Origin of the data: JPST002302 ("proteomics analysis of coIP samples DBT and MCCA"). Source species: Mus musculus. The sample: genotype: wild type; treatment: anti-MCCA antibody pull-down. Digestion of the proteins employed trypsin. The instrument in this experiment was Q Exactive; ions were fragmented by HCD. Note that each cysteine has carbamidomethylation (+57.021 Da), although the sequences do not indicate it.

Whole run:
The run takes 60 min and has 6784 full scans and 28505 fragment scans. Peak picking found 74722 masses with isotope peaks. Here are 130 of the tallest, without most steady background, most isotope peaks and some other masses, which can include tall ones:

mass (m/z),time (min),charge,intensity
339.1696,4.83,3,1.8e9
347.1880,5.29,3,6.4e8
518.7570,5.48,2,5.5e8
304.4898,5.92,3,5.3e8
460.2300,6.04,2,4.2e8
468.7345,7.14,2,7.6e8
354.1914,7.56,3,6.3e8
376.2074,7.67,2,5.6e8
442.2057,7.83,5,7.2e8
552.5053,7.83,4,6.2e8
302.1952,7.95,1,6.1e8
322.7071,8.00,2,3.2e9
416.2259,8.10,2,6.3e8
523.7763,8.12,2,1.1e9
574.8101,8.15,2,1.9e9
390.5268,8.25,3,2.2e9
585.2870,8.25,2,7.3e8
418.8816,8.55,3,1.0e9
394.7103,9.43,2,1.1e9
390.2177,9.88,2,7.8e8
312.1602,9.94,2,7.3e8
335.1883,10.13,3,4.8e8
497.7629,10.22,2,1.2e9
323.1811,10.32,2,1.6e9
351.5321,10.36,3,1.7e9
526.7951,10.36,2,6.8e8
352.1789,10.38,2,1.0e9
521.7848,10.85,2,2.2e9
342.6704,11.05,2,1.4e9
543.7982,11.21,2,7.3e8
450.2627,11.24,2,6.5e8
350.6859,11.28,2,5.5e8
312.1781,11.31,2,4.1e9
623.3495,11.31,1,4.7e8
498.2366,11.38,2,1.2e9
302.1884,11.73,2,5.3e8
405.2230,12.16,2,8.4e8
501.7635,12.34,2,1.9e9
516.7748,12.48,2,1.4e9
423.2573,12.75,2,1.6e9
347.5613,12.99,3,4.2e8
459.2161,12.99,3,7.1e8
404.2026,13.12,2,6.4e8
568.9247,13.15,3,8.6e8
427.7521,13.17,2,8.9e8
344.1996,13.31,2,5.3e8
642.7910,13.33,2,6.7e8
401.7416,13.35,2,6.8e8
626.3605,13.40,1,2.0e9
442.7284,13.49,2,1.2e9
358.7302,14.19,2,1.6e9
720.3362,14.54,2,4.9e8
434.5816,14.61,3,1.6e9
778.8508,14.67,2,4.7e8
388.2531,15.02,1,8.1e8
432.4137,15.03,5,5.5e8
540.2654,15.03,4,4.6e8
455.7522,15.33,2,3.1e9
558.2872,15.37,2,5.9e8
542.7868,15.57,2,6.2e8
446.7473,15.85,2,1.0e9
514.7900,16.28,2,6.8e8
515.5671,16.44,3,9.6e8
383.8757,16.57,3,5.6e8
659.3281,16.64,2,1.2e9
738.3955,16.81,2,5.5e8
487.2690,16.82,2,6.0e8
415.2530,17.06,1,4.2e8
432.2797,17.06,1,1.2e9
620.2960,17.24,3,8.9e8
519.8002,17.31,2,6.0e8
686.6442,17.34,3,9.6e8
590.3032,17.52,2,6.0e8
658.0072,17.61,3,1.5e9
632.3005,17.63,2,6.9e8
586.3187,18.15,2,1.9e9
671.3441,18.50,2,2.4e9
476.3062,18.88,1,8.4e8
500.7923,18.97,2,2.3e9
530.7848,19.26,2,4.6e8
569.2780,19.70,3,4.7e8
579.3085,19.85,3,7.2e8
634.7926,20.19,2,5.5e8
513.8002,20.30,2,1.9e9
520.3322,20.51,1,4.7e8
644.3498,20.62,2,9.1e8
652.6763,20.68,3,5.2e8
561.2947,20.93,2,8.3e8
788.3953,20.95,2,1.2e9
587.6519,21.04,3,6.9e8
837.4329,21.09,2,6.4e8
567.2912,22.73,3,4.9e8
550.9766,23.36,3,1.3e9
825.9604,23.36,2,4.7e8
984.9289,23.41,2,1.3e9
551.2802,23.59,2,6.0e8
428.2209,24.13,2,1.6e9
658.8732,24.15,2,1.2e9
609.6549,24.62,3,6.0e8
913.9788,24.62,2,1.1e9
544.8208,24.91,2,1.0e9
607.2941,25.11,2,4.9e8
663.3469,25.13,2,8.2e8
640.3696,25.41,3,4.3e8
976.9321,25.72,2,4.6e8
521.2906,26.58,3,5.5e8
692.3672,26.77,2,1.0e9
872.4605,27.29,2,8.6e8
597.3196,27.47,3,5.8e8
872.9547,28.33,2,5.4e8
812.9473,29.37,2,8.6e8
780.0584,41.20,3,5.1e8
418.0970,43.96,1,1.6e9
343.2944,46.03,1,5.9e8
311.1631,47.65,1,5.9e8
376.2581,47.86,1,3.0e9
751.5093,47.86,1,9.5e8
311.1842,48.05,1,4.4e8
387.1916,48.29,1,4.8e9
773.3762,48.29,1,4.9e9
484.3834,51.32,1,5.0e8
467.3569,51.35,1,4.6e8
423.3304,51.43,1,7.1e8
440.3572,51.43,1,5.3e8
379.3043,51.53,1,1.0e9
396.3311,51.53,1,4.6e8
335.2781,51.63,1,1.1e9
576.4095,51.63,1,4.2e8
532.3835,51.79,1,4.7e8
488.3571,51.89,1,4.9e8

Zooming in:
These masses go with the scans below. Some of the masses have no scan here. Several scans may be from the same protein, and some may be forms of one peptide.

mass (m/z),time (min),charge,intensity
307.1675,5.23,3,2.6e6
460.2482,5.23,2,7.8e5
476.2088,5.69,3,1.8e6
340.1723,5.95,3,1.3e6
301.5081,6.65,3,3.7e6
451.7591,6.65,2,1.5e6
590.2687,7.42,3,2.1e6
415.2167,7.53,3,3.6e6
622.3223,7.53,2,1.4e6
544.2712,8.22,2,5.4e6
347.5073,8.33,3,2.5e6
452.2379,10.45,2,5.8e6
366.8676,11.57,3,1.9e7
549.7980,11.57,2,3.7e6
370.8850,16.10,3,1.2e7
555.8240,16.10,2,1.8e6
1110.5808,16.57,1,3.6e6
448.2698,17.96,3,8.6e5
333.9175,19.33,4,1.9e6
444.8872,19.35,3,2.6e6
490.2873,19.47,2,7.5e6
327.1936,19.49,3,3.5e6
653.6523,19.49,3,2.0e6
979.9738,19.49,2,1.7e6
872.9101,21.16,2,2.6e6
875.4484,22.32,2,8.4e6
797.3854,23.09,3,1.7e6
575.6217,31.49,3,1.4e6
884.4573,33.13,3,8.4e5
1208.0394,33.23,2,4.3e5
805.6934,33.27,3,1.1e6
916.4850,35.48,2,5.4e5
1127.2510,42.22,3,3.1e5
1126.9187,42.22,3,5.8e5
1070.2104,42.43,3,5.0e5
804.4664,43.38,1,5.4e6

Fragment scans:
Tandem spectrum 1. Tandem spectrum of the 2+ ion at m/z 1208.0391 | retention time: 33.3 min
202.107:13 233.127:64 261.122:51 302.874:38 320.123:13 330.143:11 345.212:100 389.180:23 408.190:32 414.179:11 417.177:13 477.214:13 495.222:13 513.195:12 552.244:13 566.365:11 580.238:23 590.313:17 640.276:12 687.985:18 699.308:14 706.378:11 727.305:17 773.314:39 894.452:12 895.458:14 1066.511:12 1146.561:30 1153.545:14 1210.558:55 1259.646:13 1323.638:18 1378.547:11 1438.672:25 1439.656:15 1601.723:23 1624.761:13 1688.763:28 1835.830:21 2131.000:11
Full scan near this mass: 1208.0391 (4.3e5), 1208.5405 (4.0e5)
Explained peaks: [(233.127, "int PY-CO"), (261.122, "int PY"), (320.123, "b3"), (345.212, "y3"), (389.180, "a4"), (408.190, "int FPY"), (417.177, "b4"), (495.222, "int PYFS"), (513.195, "int FSYD"), (552.244, "a5"), (580.238, "b5"), (699.308, "a6"), (706.378, "y6"), (727.305, "b6"), (773.314, "int PYFSYD"), (894.452, "y8"), (1066.511, "y10"), (1146.561, "y12-CH4SO"), (1153.545, "y11"), (1210.558, "y12"), (1259.646, "y13-CH4SO"), (1323.638, "y13"), (1438.672, "y14"), (1601.723, "y15"), (1624.761, "y16-CH4SO"), (1688.763, "y16"), (1835.830, "y17")]
Leading candidate: N[Deamidated]GFPYFSYDLGSGDTSTM[Oxidation]IPTK
Match confidence: 95%
Other possibilities: n/a
Source protein: Laminin subunit alpha-2 (Lama2, Q60675)

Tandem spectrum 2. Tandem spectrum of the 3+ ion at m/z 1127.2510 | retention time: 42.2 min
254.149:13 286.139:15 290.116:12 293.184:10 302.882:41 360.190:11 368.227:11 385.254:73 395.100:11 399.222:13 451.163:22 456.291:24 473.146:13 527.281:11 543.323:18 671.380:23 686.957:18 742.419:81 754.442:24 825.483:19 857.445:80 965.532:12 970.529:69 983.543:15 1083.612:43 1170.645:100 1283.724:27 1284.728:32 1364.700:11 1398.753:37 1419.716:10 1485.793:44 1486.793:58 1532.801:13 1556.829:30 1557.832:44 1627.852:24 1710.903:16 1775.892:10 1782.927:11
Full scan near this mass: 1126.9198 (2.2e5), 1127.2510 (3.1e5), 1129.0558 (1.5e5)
Explained peaks: [(286.139, "b3"), (290.116, "int AM[Oxidation]A"), (368.227, "y3-NH3"), (385.254, "y3"), (399.222, "b4"), (456.291, "y4"), (527.281, "b5"), (543.323, "y5"), (671.380, "y6"), (742.419, "y7"), (754.442, "b7"), (825.483, "b8"), (857.445, "y8"), (965.532, "b10-H2O"), (970.529, "y9"), (983.543, "b10"), (1083.612, "y10"), (1170.645, "y11"), (1283.724, "y12"), (1284.728, "y12 isotope"), (1398.753, "y13"), (1419.716, "b13"), (1485.793, "y14"), (1486.793, "y14 isotope"), (1532.801, "b14"), (1556.829, "y15"), (1557.832, "y15 isotope"), (1627.852, "y16"), (1710.903, "y17-CH4SO")]
Leading candidate: GLDIQKVAGTWYSLAM[Oxidation]AASDISLLDAQSAPLR picked at isotope +2
Match confidence: 99%
Other possibilities: n/a
Source protein: Beta-lactoglobulin (LGB, P02754, Bos taurus), a common contaminant

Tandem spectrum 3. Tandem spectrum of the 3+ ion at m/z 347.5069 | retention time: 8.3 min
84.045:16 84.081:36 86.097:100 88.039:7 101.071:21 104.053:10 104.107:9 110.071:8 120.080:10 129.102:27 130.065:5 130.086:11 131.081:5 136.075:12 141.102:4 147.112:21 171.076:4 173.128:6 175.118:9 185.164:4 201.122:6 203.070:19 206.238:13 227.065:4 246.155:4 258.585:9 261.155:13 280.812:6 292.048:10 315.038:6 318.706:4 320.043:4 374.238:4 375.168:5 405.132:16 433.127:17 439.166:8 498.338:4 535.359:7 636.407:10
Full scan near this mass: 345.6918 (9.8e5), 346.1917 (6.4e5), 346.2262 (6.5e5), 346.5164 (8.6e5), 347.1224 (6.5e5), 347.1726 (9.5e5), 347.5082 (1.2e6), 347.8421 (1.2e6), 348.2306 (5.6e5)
Explained peaks: [(84.081, "immonium K-NH3"), (86.097, "immonium L/I"), (88.039, "immonium D"), (104.053, "immonium M"), (129.102, "y1-H2O"), (130.086, "y1-NH3"), (131.081, "y2++"), (147.112, "y1"), (261.155, "y2"), (374.238, "y3"), (375.168, "b3-CH4SO"), (439.166, "b3")]
Leading candidate: KM[Oxidation]M[Dioxidation]LDLNK
Match confidence: 85%
Other possibilities: n/a
Source protein: Trifunctional enzyme subunit beta, mitochondrial (Hadhb, Q99JY0)

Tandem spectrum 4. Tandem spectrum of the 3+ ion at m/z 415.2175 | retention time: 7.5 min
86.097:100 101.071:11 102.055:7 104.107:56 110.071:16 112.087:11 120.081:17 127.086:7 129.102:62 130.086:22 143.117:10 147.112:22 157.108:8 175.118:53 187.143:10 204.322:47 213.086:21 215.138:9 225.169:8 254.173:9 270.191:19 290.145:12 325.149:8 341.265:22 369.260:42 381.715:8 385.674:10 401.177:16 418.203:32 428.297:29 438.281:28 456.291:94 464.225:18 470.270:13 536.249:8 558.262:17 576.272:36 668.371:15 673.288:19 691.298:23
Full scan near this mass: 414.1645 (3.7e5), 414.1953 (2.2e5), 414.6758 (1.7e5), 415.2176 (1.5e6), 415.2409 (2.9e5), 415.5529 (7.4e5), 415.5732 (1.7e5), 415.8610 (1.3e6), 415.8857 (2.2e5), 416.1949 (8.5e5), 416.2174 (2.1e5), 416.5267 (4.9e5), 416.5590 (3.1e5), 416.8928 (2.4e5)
Explained peaks: [(86.097, "immonium L/I"), (101.071, "immonium Q"), (112.087, "immonium R-NH3"), (127.086, "b2-NH3++"), (157.108, "y1-H2O"), (175.118, "y1"), (213.086, "int PD"), (270.191, "b2"), (290.145, "y2"), (341.265, "a3"), (369.260, "b3"), (385.674, "y7-H2O++"), (401.177, "y3-NH3"), (418.203, "y3"), (428.297, "a4"), (438.281, "b4-H2O"), (456.291, "b4"), (558.262, "y5-H2O"), (576.272, "y5"), (668.371, "b6"), (673.288, "y6-H2O"), (691.298, "y6")]
Leading candidate: RLVSPDGTQDR
Match confidence: 99%
Other possibilities: n/a
Source protein: ADAMTS-like 5 (Adamtsl5, D3Z689)

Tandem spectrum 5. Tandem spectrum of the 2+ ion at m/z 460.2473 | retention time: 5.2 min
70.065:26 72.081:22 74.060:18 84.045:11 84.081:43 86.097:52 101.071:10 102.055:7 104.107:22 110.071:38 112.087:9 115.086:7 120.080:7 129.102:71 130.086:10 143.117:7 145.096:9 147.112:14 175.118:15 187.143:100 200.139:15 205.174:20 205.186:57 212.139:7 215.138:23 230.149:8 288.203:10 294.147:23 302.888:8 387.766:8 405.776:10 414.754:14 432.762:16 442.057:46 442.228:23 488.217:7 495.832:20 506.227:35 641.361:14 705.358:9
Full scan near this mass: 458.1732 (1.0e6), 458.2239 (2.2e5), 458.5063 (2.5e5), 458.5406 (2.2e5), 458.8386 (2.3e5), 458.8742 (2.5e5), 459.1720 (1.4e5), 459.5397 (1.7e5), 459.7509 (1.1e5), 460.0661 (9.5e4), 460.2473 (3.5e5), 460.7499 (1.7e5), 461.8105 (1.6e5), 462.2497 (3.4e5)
Explained peaks: [(70.065, "immonium P"), (74.060, "a1"), (84.081, "immonium K-NH3"), (86.097, "immonium L/I"), (129.102, "y1-H2O"), (130.086, "y1-NH3"), (147.112, "y1"), (187.143, "a2"), (215.138, "b2"), (230.149, "y2-CH4SO"), (294.147, "y2"), (442.228, "y4-CH4SO"), (488.217, "y4-H2O"), (506.227, "y4"), (641.361, "y6-CH4SO"), (705.358, "y6")]
Leading candidate: TLAKPN[Deamidated]M[Oxidation]K
Match confidence: 95%
Other possibilities: n/a
Source protein: Trifunctional enzyme subunit beta, mitochondrial (Hadhb, Q99JY0)

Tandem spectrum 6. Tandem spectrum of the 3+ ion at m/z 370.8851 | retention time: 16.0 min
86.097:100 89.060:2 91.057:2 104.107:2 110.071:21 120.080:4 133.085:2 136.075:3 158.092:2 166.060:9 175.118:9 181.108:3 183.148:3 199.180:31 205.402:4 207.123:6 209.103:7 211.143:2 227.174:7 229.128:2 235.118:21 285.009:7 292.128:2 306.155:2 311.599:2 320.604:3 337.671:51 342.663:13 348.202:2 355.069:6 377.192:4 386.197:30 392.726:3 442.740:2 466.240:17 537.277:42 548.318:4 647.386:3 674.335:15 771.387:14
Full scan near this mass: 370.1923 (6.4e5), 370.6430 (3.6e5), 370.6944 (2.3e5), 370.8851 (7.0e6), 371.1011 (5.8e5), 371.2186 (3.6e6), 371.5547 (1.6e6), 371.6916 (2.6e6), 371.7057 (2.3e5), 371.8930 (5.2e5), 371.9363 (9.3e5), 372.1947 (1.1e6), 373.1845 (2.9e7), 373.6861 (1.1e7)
Explained peaks: [(86.097, "immonium L/I"), (110.071, "immonium H"), (136.075, "immonium Y"), (158.092, "y1-NH3"), (175.118, "y1"), (181.108, "int HA-CO"), (183.148, "int LP-CO"), (199.180, "a2"), (207.123, "int PH-CO"), (209.103, "int HA"), (211.143, "int LP"), (227.174, "b2"), (229.128, "y2-NH3"), (235.118, "int PH"), (292.128, "int AGY"), (306.155, "int PHA"), (337.671, "y6++"), (348.202, "int LPH"), (386.197, "y7++"), (442.740, "y8++"), (466.240, "y4"), (537.277, "y5"), (674.335, "y6"), (771.387, "y7")]
Leading candidate: LLLPHAGYAR
Match confidence: 99%
Other possibilities: n/a
Source protein: ADAMTS-like 5 (Adamtsl5, D3Z689)

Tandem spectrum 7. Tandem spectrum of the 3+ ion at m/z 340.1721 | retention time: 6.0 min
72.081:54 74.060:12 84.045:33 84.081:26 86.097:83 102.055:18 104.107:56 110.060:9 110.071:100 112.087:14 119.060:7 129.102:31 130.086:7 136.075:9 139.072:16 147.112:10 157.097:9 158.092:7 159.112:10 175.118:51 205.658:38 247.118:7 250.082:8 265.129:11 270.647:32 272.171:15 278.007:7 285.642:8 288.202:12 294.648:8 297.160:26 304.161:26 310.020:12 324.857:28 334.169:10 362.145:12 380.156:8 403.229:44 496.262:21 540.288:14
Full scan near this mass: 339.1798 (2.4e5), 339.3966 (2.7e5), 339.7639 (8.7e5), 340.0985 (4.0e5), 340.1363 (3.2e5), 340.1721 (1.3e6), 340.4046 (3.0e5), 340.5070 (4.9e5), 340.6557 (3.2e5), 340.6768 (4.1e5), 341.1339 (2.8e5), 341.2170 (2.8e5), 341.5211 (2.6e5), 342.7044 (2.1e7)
Explained peaks: [(72.081, "immonium V"), (84.045, "immonium E-H2O"), (102.055, "immonium E"), (110.071, "immonium H"), (112.087, "immonium R-NH3"), (158.092, "y1-NH3"), (175.118, "y1"), (265.129, "a2"), (270.647, "y4++"), (304.161, "y2"), (334.169, "precursor-H2O+++"), (362.145, "b3-H2O"), (380.156, "b3"), (403.229, "y3"), (540.288, "y4")]
Leading candidate: [Delta:H(2)C(2)]-EHSVHVER
Match confidence: 40%
Other possibilities: n/a
Source protein: Laminin subunit alpha-2 (Lama2, Q60675), if the peptide is right

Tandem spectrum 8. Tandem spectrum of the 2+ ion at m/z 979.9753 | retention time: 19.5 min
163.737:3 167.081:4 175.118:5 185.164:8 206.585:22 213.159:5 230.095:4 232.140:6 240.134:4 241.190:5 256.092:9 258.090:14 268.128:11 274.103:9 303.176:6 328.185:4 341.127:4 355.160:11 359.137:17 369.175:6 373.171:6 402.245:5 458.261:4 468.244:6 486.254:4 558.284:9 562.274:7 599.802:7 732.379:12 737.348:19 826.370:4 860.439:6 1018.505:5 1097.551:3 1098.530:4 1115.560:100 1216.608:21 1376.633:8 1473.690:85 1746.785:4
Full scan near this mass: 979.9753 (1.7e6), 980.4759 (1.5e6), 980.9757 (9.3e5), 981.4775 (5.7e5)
Explained peaks: [(175.118, "y1"), (185.164, "a2"), (213.159, "b2"), (230.095, "int PC-CO"), (232.140, "y2"), (256.092, "int DGT-H2O"), (258.090, "int PC"), (274.103, "int DGT"), (303.176, "y3"), (328.185, "b3"), (341.127, "int TPC-H2O"), (359.137, "int TPC"), (402.245, "y4"), (458.261, "a5"), (468.244, "b5-H2O"), (486.254, "b5"), (558.284, "y11++"), (562.274, "y5"), (599.802, "y12-H2O++"), (732.379, "y7"), (737.348, "y14++"), (826.370, "b8-H2O"), (860.439, "y8"), (1018.505, "y10"), (1097.551, "y11-H2O"), (1098.530, "y11-NH3"), (1115.560, "y11"), (1216.608, "y12"), (1376.633, "y13"), (1473.690, "y14"), (1746.785, "y17")]
Leading candidate: VLDGTPCTPGTQGLCVAGR
Match confidence: 99%
Other possibilities: n/a
Source protein: ADAMTS-like 5 (Adamtsl5, D3Z689)

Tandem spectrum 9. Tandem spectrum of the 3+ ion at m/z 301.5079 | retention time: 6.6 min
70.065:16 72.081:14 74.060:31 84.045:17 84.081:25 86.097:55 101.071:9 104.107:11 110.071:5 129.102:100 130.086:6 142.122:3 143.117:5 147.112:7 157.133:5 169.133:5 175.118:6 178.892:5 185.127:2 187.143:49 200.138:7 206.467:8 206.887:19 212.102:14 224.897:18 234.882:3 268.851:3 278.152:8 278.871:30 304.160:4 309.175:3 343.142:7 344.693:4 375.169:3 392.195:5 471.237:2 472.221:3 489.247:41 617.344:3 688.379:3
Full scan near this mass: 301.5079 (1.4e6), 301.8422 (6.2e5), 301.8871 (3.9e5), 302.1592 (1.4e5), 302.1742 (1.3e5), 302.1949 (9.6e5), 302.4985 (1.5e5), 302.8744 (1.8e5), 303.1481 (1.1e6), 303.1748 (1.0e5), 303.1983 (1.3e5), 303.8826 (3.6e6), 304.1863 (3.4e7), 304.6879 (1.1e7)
Compared with scan 5, the neutral mass is about 16.98 Da lighter. Shared peaks include scan 5's y1. Shifted by that mass: scan 5's y4 to 489.247, y6 to 688.379.
Explained peaks: [(70.065, "immonium P"), (74.060, "y1++"), (84.081, "immonium K-NH3"), (86.097, "immonium L/I"), (129.102, "y1-H2O"), (130.086, "y1-NH3"), (147.112, "y1"), (157.133, "int LA-CO"), (185.127, "int LA"), (187.143, "a2"), (200.138, "int AK"), (212.102, "int PN"), (278.152, "y2"), (309.175, "y5++"), (343.142, "int PNM"), (344.693, "y6++"), (375.169, "y3-NH3"), (392.195, "y3"), (471.237, "y4-H2O"), (472.221, "y4-NH3"), (489.247, "y4"), (617.344, "y5"), (688.379, "y6")]
Leading candidate: TLAKPNMK
Match confidence: 99%
Other possibilities: n/a
Source protein: Trifunctional enzyme subunit beta, mitochondrial (Hadhb, Q99JY0)

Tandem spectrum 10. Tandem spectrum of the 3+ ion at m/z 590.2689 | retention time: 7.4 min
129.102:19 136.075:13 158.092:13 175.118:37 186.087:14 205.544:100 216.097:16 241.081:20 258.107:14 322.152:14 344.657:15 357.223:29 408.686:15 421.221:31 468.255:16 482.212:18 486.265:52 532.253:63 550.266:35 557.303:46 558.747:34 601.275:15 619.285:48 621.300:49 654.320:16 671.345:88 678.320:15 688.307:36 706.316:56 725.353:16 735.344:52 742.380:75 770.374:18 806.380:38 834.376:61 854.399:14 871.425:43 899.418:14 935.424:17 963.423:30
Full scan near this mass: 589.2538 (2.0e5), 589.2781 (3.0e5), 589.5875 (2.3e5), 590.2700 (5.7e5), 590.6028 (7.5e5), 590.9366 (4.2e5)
Explained peaks: [(158.092, "y1-NH3"), (175.118, "y1"), (186.087, "int AN"), (216.097, "int SQ"), (258.107, "int QE"), (322.152, "y2"), (344.657, "b6-H2O++"), (357.223, "y3-CH4SO"), (408.686, "b7-H2O++"), (421.221, "y3"), (468.255, "b4-CH4SO"), (482.212, "b8++"), (486.265, "y4-CH4SO"), (532.253, "b4"), (550.266, "y4"), (557.303, "y5-CH4SO"), (601.275, "b5-H2O"), (619.285, "b5"), (621.300, "y5"), (671.345, "y6-CH4SO"), (678.320, "a6"), (688.307, "b6-H2O"), (706.316, "b6"), (735.344, "y6"), (742.380, "y7-CH4SO"), (770.374, "b7-CH4SO"), (806.380, "y7"), (834.376, "b7"), (871.425, "y8-CH4SO"), (899.418, "b8-CH4SO"), (935.424, "y8"), (963.423, "b8")]
Leading candidate: M[Oxidation]RVESSQEANAEVM[Oxidation]R
Match confidence: 99%
Other possibilities: n/a
Source protein: Myocardial zonula adherens protein (Myzap, Q3UIJ9)

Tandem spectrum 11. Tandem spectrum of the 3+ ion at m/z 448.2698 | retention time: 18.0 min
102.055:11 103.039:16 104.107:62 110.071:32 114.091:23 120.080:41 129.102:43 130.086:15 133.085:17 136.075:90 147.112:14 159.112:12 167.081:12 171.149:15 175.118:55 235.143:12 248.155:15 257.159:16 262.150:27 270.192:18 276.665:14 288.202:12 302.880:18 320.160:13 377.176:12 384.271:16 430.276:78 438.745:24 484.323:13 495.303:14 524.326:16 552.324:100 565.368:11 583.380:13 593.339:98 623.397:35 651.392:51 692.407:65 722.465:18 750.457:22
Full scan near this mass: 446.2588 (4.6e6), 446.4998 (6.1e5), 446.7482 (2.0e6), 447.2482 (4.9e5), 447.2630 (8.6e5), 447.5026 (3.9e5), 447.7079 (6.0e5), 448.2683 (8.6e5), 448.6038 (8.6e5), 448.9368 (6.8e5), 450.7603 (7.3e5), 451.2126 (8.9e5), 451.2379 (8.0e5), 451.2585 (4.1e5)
Explained peaks: [(136.075, "immonium Y"), (175.118, "y1"), (248.155, "b4++"), (257.159, "y2-NH3"), (270.192, "b2"), (276.665, "b5++"), (320.160, "int VYG"), (430.276, "y4"), (495.303, "b4"), (524.326, "a5"), (552.324, "b5"), (593.339, "y5"), (623.397, "a6"), (651.392, "b6"), (692.407, "y6"), (722.465, "a7"), (750.457, "b7")]
Leading candidate: RLPQGVVYGVVR
Match confidence: 99%
Other possibilities: n/a
Source protein: Myocardial zonula adherens protein (Myzap, Q3UIJ9)

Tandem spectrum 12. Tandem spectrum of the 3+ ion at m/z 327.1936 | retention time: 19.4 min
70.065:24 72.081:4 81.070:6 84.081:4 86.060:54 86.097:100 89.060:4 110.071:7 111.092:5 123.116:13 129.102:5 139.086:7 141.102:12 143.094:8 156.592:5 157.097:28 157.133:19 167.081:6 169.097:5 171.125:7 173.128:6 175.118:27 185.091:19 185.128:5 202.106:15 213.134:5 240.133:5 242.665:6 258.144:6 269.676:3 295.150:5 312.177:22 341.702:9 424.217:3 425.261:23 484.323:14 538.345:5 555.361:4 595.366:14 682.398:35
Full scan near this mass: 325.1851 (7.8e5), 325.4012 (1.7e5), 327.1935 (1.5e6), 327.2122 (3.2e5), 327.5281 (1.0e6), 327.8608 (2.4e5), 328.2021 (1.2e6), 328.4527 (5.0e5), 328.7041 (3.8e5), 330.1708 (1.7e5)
Explained peaks: [(86.060, "a1"), (86.097, "immonium L/I"), (110.071, "immonium H"), (156.592, "y2++"), (157.097, "a2"), (157.133, "int AL-CO"), (167.081, "b2-H2O"), (175.118, "y1"), (185.091, "b2"), (185.128, "int AL"), (213.134, "y3++"), (240.133, "int LSG-H2O"), (258.144, "int LSG"), (269.676, "y4++"), (295.150, "y2-NH3"), (312.177, "y2"), (341.702, "y6++"), (424.217, "b5-H2O"), (425.261, "y3"), (538.345, "y4"), (595.366, "y5"), (682.398, "y6")]
Leading candidate: [Acetyl]-AALSGLLHR
Match confidence: 85%
Other possibilities: n/a
Source protein: Trifunctional enzyme subunit beta, mitochondrial (Hadhb, Q99JY0)

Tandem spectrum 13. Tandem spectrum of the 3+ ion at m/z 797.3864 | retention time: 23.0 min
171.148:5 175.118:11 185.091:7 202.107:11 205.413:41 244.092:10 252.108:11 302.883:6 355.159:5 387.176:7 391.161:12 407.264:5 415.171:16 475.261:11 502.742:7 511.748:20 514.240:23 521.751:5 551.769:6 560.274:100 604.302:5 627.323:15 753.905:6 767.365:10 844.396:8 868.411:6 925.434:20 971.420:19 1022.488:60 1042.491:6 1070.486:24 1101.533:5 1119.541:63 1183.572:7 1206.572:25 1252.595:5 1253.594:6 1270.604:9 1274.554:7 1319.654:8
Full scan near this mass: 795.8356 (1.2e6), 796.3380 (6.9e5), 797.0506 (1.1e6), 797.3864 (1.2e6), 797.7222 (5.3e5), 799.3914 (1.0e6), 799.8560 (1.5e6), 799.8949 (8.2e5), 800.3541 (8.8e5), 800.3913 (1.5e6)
Explained peaks: [(175.118, "y1"), (185.091, "int SP"), (252.108, "b3"), (387.176, "a4"), (415.171, "b4"), (475.261, "y5"), (502.742, "y10-H2O++"), (511.748, "y10++"), (514.240, "b5"), (560.274, "y11++"), (604.302, "y6"), (627.323, "b6"), (767.365, "y7"), (868.411, "y8"), (925.434, "y9"), (971.420, "b10"), (1022.488, "y10"), (1042.491, "a11"), (1070.486, "b11"), (1101.533, "y11-H2O"), (1119.541, "y11"), (1183.572, "b12"), (1206.572, "y12"), (1252.595, "b13-H2O"), (1253.594, "b13-H2O isotope"), (1270.604, "b13"), (1319.654, "y13")]
Leading candidate: GGHYVLN[Deamidated]GDGVLSPPGTYEAAGTR picked at isotope +1
Match confidence: 90%
Other possibilities: n/a
Source protein: ADAMTS-like 5 (Adamtsl5, D3Z689)

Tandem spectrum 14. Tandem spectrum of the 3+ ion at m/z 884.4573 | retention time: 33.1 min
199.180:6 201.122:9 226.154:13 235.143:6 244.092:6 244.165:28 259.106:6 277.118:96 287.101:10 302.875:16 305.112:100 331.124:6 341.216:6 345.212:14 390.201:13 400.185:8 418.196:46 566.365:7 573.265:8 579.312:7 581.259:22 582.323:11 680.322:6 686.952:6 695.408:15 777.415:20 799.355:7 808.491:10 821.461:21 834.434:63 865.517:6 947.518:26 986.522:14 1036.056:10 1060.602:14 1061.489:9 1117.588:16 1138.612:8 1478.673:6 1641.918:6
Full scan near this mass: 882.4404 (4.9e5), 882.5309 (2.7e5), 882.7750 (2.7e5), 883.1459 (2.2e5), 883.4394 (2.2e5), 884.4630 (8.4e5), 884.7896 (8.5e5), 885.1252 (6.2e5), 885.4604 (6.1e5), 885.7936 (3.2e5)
Explained peaks: [(226.154, "y2-H2O"), (244.092, "int QD"), (244.165, "y2"), (277.118, "a2"), (287.101, "b2-H2O"), (305.112, "b2"), (331.124, "int SQD"), (345.212, "y3"), (390.201, "a3"), (400.185, "b3-H2O"), (418.196, "b3"), (579.312, "y5"), (581.259, "b4"), (582.323, "int PKDQL"), (680.322, "b5"), (695.408, "int PKDQLL"), (777.415, "y7"), (821.461, "y15++"), (834.434, "y8"), (947.518, "y9"), (1036.056, "y19++"), (1060.602, "y10"), (1117.588, "y20++"), (1478.673, "b12"), (1641.918, "y15")]
Leading candidate: [Acetyl]-DFIYVSQDPKDQLLLGPTYATPK
Match confidence: 85%
Other possibilities: n/a
Source protein: Trifunctional enzyme subunit beta, mitochondrial (Hadhb, Q99JY0)

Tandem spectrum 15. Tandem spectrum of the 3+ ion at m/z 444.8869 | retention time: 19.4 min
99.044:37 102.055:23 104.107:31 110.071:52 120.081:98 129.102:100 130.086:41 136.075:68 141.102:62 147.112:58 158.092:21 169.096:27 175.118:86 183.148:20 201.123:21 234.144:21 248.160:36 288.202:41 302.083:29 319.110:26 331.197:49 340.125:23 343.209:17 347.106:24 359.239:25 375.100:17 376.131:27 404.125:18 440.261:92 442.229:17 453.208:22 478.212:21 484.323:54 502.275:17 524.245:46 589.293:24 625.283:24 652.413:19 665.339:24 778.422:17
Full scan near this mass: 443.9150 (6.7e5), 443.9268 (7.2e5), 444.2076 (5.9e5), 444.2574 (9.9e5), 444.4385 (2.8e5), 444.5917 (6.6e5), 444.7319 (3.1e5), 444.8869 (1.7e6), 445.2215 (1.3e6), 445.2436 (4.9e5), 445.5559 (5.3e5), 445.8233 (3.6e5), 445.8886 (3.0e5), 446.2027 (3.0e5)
Explained peaks: [(110.071, "immonium H"), (120.081, "immonium F"), (129.102, "y1-H2O"), (130.086, "y1-NH3"), (147.112, "y1"), (248.160, "y2"), (340.125, "b3"), (453.208, "b4"), (478.212, "y4"), (524.245, "b5"), (625.283, "y5")]
Leading candidate: N[Deamidated]SHIAIAFDDTK
Match confidence: 95%
Other possibilities: n/a
Source protein: Laminin subunit alpha-2 (Lama2, Q60675)

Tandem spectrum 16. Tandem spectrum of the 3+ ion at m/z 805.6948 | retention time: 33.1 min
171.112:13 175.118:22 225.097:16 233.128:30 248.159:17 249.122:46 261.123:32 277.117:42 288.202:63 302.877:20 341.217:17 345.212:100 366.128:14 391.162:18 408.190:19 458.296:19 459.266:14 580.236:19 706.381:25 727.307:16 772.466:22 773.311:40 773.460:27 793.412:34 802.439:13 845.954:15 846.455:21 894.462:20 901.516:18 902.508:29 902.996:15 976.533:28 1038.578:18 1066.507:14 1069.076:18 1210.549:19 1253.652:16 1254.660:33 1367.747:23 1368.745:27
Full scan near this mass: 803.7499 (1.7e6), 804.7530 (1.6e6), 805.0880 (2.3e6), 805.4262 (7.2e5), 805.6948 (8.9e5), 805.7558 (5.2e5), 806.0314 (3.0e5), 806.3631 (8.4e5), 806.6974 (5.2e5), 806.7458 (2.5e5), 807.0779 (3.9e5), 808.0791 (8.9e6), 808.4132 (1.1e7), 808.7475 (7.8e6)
Same neutral mass as scan 1, at another charge and at about the same time. Shared peaks include that scan's b5, b6, y3, y6, y8, y10 and y12.
Explained peaks: [(248.159, "y2"), (345.212, "y3"), (366.128, "int SYD"), (408.190, "int FPY"), (458.296, "y4"), (580.236, "b5"), (706.381, "y6"), (727.307, "b6"), (773.311, "int PYFSYD"), (793.412, "y7"), (894.462, "y8"), (1066.507, "y10"), (1210.549, "y12")]
Leading candidate: N[Deamidated]GFPYFSYDLGSGDTSTM[Oxidation]IPTK
Match confidence: 85%
Other possibilities: n/a
Source protein: Laminin subunit alpha-2 (Lama2, Q60675)

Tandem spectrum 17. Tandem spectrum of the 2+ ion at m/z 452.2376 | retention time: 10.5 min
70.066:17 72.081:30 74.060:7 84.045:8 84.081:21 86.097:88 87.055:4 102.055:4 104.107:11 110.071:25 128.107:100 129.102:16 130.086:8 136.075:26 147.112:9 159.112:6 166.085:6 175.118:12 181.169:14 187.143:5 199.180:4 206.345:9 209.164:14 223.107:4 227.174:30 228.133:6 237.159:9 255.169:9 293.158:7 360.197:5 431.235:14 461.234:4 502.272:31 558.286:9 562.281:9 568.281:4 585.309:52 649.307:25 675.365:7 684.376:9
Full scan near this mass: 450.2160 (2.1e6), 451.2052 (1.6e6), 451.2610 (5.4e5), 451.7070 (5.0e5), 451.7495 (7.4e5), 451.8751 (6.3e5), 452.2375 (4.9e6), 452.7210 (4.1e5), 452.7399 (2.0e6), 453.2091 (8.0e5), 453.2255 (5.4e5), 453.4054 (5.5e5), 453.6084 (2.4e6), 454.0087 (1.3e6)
Explained peaks: [(72.081, "immonium V"), (86.097, "immonium L/I"), (87.055, "immonium N"), (128.107, "a1"), (175.118, "y1"), (227.174, "a2"), (237.159, "b2-H2O"), (255.169, "b2"), (360.197, "y3"), (431.235, "y4"), (502.272, "y5"), (585.309, "y6-CH4SO"), (649.307, "y6"), (684.376, "y7-CH4SO")]
Leading candidate: [Acetyl]-LVM[Oxidation]AAANR
Match confidence: 85%
Other possibilities: n/a
Source protein: Trifunctional enzyme subunit beta, mitochondrial (Hadhb, Q99JY0)

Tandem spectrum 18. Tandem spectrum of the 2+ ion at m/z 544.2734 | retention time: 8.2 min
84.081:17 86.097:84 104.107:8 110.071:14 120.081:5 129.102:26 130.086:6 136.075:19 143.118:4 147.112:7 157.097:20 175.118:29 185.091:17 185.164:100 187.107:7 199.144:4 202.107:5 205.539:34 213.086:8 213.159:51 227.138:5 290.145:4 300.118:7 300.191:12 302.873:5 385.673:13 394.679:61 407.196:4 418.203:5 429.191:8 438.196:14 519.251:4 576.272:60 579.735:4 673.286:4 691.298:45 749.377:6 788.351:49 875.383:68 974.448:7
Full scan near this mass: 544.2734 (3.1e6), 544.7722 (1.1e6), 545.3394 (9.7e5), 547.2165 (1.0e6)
Against scan 4, the neutral mass is about 156.10 Da lighter. Recurring here: that scan's y1, y2, y3, y5 and y6. Moved by the same mass: that scan's b3 to 213.159 (b2 here), b4 to 300.191 (b3 here).
Explained peaks: [(86.097, "immonium L/I"), (157.097, "int SP-CO"), (175.118, "y1"), (185.091, "int SP"), (185.164, "a2"), (187.107, "int VS"), (213.086, "int PD"), (213.159, "b2"), (290.145, "y2"), (300.118, "int SPD"), (300.191, "b3"), (385.673, "y7-H2O++"), (394.679, "y7++"), (418.203, "y3"), (429.191, "y8-H2O++"), (438.196, "y8++"), (519.251, "y4"), (576.272, "y5"), (673.286, "y6-H2O"), (691.298, "y6"), (788.351, "y7"), (875.383, "y8"), (974.448, "y9")]
Leading candidate: LVSPDGTQDR
Match confidence: 99%
Other possibilities: n/a
Source protein: ADAMTS-like 5 (Adamtsl5, D3Z689)

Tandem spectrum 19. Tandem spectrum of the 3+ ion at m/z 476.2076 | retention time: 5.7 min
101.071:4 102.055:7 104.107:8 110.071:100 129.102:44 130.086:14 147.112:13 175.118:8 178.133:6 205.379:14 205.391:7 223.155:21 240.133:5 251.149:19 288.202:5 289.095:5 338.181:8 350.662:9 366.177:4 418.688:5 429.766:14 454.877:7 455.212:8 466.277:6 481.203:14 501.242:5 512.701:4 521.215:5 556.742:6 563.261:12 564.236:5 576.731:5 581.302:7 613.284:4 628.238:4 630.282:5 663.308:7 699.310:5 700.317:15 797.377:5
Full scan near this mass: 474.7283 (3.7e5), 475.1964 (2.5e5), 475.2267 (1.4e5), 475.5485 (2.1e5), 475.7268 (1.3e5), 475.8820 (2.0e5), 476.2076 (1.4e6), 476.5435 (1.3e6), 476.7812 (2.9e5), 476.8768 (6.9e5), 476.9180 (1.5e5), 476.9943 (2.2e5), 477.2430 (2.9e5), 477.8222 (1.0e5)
Explained peaks: [(101.071, "immonium Q"), (110.071, "immonium H"), (129.102, "y1-H2O"), (130.086, "y1-NH3"), (147.112, "y1"), (223.155, "a2"), (251.149, "b2"), (289.095, "int CQ"), (338.181, "a3"), (350.662, "y5++"), (366.177, "b3"), (454.877, "precursor-CH4SO+++"), (455.212, "precursor-CH4SO+++ isotope"), (481.203, "b4"), (512.701, "b8++"), (563.261, "y4"), (564.236, "b5-CH4SO"), (576.731, "b9++"), (628.238, "b5"), (663.308, "b6-CH4SO"), (700.317, "y5")]
Leading candidate: HLDDM[Oxidation]VHCQQK
Match confidence: 90%
Other possibilities: n/a
Source protein: Myocardial zonula adherens protein (Myzap, Q3UIJ9)

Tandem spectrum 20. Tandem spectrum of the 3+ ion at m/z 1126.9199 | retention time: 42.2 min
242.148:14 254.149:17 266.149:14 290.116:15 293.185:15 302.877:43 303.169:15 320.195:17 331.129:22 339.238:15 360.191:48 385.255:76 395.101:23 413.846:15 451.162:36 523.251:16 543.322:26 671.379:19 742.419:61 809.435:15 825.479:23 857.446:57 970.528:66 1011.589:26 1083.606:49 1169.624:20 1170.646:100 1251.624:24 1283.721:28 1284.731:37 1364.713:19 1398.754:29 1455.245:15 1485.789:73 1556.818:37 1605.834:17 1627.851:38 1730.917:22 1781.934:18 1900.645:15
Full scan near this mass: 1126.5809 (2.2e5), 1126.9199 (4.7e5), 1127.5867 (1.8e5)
Explained peaks: [(242.148, "int IQ"), (290.116, "int AM[Oxidation]A"), (385.255, "y3"), (543.322, "y5"), (671.379, "y6"), (742.419, "y7"), (825.479, "b8"), (857.446, "y8"), (970.528, "y9"), (1083.606, "y10"), (1169.624, "b11"), (1170.646, "y11"), (1283.721, "y12"), (1284.731, "y12 isotope"), (1398.754, "y13"), (1485.789, "y14"), (1556.818, "y15"), (1627.851, "y16"), (1781.934, "y18-CH4SO")]
Leading candidate: GLDIQKVAGTWYSLAM[Oxidation]AASDISLLDAQSAPLR picked at isotope +1
Match confidence: 90%
Other possibilities: n/a
Source protein: Beta-lactoglobulin (LGB, P02754, Bos taurus), a common contaminant

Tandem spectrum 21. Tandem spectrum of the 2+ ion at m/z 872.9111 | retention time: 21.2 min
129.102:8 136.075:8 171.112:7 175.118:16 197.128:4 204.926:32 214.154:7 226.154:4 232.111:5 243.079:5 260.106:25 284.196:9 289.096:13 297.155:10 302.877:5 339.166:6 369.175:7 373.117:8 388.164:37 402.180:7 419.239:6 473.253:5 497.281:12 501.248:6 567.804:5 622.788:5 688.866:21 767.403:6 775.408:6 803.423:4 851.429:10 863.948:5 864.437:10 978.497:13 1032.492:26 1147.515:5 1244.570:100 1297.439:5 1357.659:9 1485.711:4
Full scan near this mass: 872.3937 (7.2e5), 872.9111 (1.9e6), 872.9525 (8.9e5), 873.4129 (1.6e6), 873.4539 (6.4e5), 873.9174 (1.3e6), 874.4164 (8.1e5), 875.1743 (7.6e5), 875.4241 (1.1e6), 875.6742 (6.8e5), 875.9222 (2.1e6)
Explained peaks: [(175.118, "y1"), (232.111, "a2"), (260.106, "b2"), (289.096, "int CQ"), (373.117, "int PDC"), (388.164, "b3"), (402.180, "int CQL"), (419.239, "y3"), (473.253, "a4"), (501.248, "b4"), (622.788, "y11++"), (775.408, "y7"), (1032.492, "y9"), (1147.515, "y10"), (1244.570, "y11"), (1357.659, "y12"), (1485.711, "y13")]
Leading candidate: VCQLPDCPPGTTPFR
Match confidence: 99%
Other possibilities: n/a
Source protein: ADAMTS-like 5 (Adamtsl5, D3Z689)

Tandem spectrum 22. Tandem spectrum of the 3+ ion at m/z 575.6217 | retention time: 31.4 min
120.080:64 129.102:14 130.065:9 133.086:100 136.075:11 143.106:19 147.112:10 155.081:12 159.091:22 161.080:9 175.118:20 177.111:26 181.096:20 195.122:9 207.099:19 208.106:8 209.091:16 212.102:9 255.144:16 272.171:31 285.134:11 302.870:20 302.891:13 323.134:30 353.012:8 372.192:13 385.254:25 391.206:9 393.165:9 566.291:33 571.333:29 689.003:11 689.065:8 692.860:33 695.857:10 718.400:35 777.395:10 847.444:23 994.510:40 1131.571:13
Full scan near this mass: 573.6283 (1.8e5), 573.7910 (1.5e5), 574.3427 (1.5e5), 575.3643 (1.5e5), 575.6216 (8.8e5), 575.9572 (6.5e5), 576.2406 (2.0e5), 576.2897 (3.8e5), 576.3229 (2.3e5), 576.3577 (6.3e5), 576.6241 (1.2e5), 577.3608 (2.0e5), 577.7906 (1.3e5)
Explained peaks: [(120.080, "immonium F"), (155.081, "int PG"), (159.091, "immonium W"), (175.118, "y1"), (209.091, "b2-H2O"), (212.102, "int PN"), (255.144, "y2-NH3"), (272.171, "y2"), (285.134, "int HF"), (323.134, "b3-H2O"), (385.254, "y3"), (391.206, "int PGVH"), (566.291, "y8++"), (571.333, "y4"), (692.860, "y11++"), (718.400, "y5"), (847.444, "y6"), (994.510, "y7"), (1131.571, "y8")]
Leading candidate: EPNPGVHFEFWLPR
Match confidence: 99%
Other possibilities: n/a
Source protein: ADAMTS-like 5 (Adamtsl5, D3Z689)

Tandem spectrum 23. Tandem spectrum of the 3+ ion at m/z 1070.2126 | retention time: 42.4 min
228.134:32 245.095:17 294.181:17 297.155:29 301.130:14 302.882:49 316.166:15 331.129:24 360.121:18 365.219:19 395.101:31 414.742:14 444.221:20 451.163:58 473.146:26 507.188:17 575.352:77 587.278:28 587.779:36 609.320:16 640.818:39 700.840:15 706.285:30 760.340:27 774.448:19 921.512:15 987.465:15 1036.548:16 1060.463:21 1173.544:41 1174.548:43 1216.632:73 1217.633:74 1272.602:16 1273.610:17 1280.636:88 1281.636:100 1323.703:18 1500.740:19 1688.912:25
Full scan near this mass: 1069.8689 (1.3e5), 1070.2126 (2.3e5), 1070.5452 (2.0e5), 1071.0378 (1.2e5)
Explained peaks: [(228.134, "b2"), (294.181, "y2"), (297.155, "int AQP"), (316.166, "int PAF"), (360.121, "int PM[Oxidation]D"), (365.219, "y3"), (444.221, "int PAFQ"), (507.188, "int PM[Oxidation]DF"), (575.352, "y5"), (640.818, "y11++"), (706.285, "int PM[Oxidation]DFAQ"), (774.448, "y7"), (921.512, "y8"), (987.465, "b9"), (1036.548, "y9"), (1173.544, "b10"), (1174.548, "b10 isotope"), (1216.632, "y11-CH4SO"), (1217.633, "y11-CH4SO isotope"), (1280.636, "y11"), (1281.636, "y11 isotope")]
Leading candidate: NIPAFQGCVWNLVINSIPM[Oxidation]DFAQPIAFK picked at isotope +2
Match confidence: 75%
Other possibilities: NIPAFQGCVWNLVINSIP[Oxidation]MDFAQPIAFK picked at isotope +2 10%
Source protein: Laminin subunit alpha-2 (Lama2, Q60675)

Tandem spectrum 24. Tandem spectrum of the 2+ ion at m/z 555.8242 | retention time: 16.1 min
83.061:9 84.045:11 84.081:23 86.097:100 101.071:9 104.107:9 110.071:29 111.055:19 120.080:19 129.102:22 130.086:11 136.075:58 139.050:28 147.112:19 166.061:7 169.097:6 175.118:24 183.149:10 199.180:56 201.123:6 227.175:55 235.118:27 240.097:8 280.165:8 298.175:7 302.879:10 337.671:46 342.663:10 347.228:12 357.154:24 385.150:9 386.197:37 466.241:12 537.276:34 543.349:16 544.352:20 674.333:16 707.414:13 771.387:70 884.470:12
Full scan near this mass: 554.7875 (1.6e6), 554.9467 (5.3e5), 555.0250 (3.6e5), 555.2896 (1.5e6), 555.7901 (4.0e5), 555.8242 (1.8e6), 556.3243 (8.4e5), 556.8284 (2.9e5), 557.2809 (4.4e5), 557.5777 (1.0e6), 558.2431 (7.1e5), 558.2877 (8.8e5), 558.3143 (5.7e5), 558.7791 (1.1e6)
The same neutral mass as scan 6, at another charge and at about the same time. The peaks in common include scan 6's b2, y1, y4, y5, y6, y6++, y7 and y7++.
Explained peaks: [(86.097, "immonium L/I"), (110.071, "immonium H"), (136.075, "immonium Y"), (175.118, "y1"), (199.180, "a2"), (227.175, "b2"), (235.118, "int PH"), (337.671, "y6++"), (386.197, "y7++"), (466.241, "y4"), (537.276, "y5"), (674.333, "y6"), (771.387, "y7"), (884.470, "y8")]
Leading candidate: LLLPHAGYAR
Match confidence: 99%
Other possibilities: n/a
Source protein: ADAMTS-like 5 (Adamtsl5, D3Z689)

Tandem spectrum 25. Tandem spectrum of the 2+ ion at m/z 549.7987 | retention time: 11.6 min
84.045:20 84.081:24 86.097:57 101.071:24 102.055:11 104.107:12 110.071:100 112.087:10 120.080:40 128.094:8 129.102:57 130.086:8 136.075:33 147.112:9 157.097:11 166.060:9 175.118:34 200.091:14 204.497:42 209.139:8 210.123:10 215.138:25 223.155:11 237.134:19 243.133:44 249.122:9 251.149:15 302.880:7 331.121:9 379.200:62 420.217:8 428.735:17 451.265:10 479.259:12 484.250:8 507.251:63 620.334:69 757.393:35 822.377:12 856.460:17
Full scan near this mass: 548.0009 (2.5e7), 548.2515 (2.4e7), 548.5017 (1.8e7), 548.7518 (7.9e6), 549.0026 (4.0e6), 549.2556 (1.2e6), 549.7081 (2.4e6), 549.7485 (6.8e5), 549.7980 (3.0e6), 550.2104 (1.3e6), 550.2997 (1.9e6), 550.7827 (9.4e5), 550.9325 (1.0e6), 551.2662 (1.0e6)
Explained peaks: [(84.045, "immonium E-H2O"), (86.097, "immonium L/I"), (102.055, "immonium E"), (110.071, "immonium H"), (112.087, "immonium R-NH3"), (175.118, "y1"), (209.139, "int VH-CO"), (215.138, "a2"), (223.155, "int HL-CO"), (237.134, "int VH"), (243.133, "b2"), (251.149, "int HL"), (379.200, "y7++"), (420.217, "y4"), (428.735, "y8++"), (451.265, "a4"), (479.259, "b4"), (484.250, "y9-H2O++"), (507.251, "y5"), (620.334, "y6"), (757.393, "y7"), (856.460, "y8")]
Leading candidate: LEVHLSSGTR
Match confidence: 99%
Other possibilities: n/a
Source protein: Laminin subunit alpha-2 (Lama2, Q60675)

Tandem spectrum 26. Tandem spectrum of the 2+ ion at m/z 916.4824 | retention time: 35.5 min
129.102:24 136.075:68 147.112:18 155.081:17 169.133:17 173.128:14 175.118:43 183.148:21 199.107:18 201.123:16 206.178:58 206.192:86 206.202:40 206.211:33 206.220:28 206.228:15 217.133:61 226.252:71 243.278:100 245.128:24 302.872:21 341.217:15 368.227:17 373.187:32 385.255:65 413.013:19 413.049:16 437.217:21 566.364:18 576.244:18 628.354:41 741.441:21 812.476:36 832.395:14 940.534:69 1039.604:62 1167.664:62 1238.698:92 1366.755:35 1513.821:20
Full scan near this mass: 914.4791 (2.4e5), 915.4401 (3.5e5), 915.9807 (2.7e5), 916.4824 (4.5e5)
Explained peaks: [(136.075, "immonium Y"), (155.081, "int GP"), (175.118, "y1"), (217.133, "int PF-CO"), (245.128, "int PF"), (368.227, "y3-NH3"), (373.187, "int PFQ"), (385.255, "y3"), (576.244, "b5-NH3"), (628.354, "y5"), (741.441, "y6"), (812.476, "y7"), (940.534, "y8"), (1039.604, "y9"), (1167.664, "y10"), (1238.698, "y11"), (1366.755, "y12"), (1513.821, "y13")]
Leading candidate: YGPFQAQVQALGWPLR picked at isotope +1
Match confidence: 99%
Other possibilities: n/a
Source protein: ADAMTS-like 5 (Adamtsl5, D3Z689)

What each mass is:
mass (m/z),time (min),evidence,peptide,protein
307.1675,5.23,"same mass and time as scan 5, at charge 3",TLAKPN[Deamidated]M[Oxidation]K,Hadhb
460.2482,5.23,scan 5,TLAKPN[Deamidated]M[Oxidation]K,Hadhb
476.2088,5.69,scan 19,HLDDM[Oxidation]VHCQQK,Myzap
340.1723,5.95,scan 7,[Delta:H(2)C(2)]-EHSVHVER (only a guess),"Lama2, if the peptide is right"
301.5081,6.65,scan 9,TLAKPNMK,Hadhb
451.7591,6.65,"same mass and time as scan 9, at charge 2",TLAKPNMK,Hadhb
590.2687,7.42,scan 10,M[Oxidation]RVESSQEANAEVM[Oxidation]R,Myzap
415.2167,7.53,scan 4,RLVSPDGTQDR,Adamtsl5
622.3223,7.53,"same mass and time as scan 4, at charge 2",RLVSPDGTQDR,Adamtsl5
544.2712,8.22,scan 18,LVSPDGTQDR,Adamtsl5
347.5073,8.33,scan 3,KM[Oxidation]M[Dioxidation]LDLNK,Hadhb
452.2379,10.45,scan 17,[Acetyl]-LVM[Oxidation]AAANR,Hadhb
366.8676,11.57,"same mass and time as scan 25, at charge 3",LEVHLSSGTR,Lama2
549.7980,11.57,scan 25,LEVHLSSGTR,Lama2
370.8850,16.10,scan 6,LLLPHAGYAR,Adamtsl5
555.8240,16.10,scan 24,LLLPHAGYAR,Adamtsl5
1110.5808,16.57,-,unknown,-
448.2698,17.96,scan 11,RLPQGVVYGVVR,Myzap
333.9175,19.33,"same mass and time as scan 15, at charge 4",N[Deamidated]SHIAIAFDDTK,Lama2
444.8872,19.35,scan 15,N[Deamidated]SHIAIAFDDTK,Lama2
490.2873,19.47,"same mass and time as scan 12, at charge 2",[Acetyl]-AALSGLLHR,Hadhb
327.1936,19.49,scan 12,[Acetyl]-AALSGLLHR,Hadhb
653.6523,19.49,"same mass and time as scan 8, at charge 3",VLDGTPCTPGTQGLCVAGR,Adamtsl5
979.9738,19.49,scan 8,VLDGTPCTPGTQGLCVAGR,Adamtsl5
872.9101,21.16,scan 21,VCQLPDCPPGTTPFR,Adamtsl5
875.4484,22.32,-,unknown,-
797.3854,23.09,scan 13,GGHYVLN[Deamidated]GDGVLSPPGTYEAAGTR picked at isotope +1,Adamtsl5
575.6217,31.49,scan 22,EPNPGVHFEFWLPR,Adamtsl5
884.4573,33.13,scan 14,[Acetyl]-DFIYVSQDPKDQLLLGPTYATPK,Hadhb
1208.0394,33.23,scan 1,N[Deamidated]GFPYFSYDLGSGDTSTM[Oxidation]IPTK,Lama2
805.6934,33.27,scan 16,N[Deamidated]GFPYFSYDLGSGDTSTM[Oxidation]IPTK,Lama2
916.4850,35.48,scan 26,YGPFQAQVQALGWPLR picked at isotope +1,Adamtsl5
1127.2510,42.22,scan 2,GLDIQKVAGTWYSLAM[Oxidation]AASDISLLDAQSAPLR picked at isotope +2,"LGB of Bos taurus, a contaminant"
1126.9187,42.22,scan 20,GLDIQKVAGTWYSLAM[Oxidation]AASDISLLDAQSAPLR picked at isotope +1,"LGB of Bos taurus, a contaminant"
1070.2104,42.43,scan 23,NIPAFQGCVWNLVINSIPM[Oxidation]DFAQPIAFK picked at isotope +2 (site uncertain),Lama2
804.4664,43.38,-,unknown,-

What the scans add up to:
- Scans 1, 15, 16, 23 and 25: 4 peptides of Laminin subunit alpha-2 (Lama2, Q60675). These scans cover residues 2591-2600, 2672-2699, 2767-2778 and 2816-2837 of its 3118 residues. Scan 7 may belong here too.
- Scans 3, 5, 9, 12, 14 and 17: 5 peptides of Trifunctional enzyme subunit beta, mitochondrial (Hadhb, Q99JY0). These scans cover residues 46-53, 83-91, 182-189, 340-362 and 438-445 of its 475 residues.
- Scans 4, 6, 8, 13, 18, 21, 22, 24 and 26: 8 peptides of ADAMTS-like 5 (Adamtsl5, D3Z689). These scans cover residues 91-105, 154-172, 246-269, 300-313, 316-331 and 446-466 of its 485 residues.
- Scans 10, 11 and 19: 3 peptides of Myocardial zonula adherens protein (Myzap, Q3UIJ9). These scans cover residues 66-77, 225-239 and 355-365 of its 466 residues.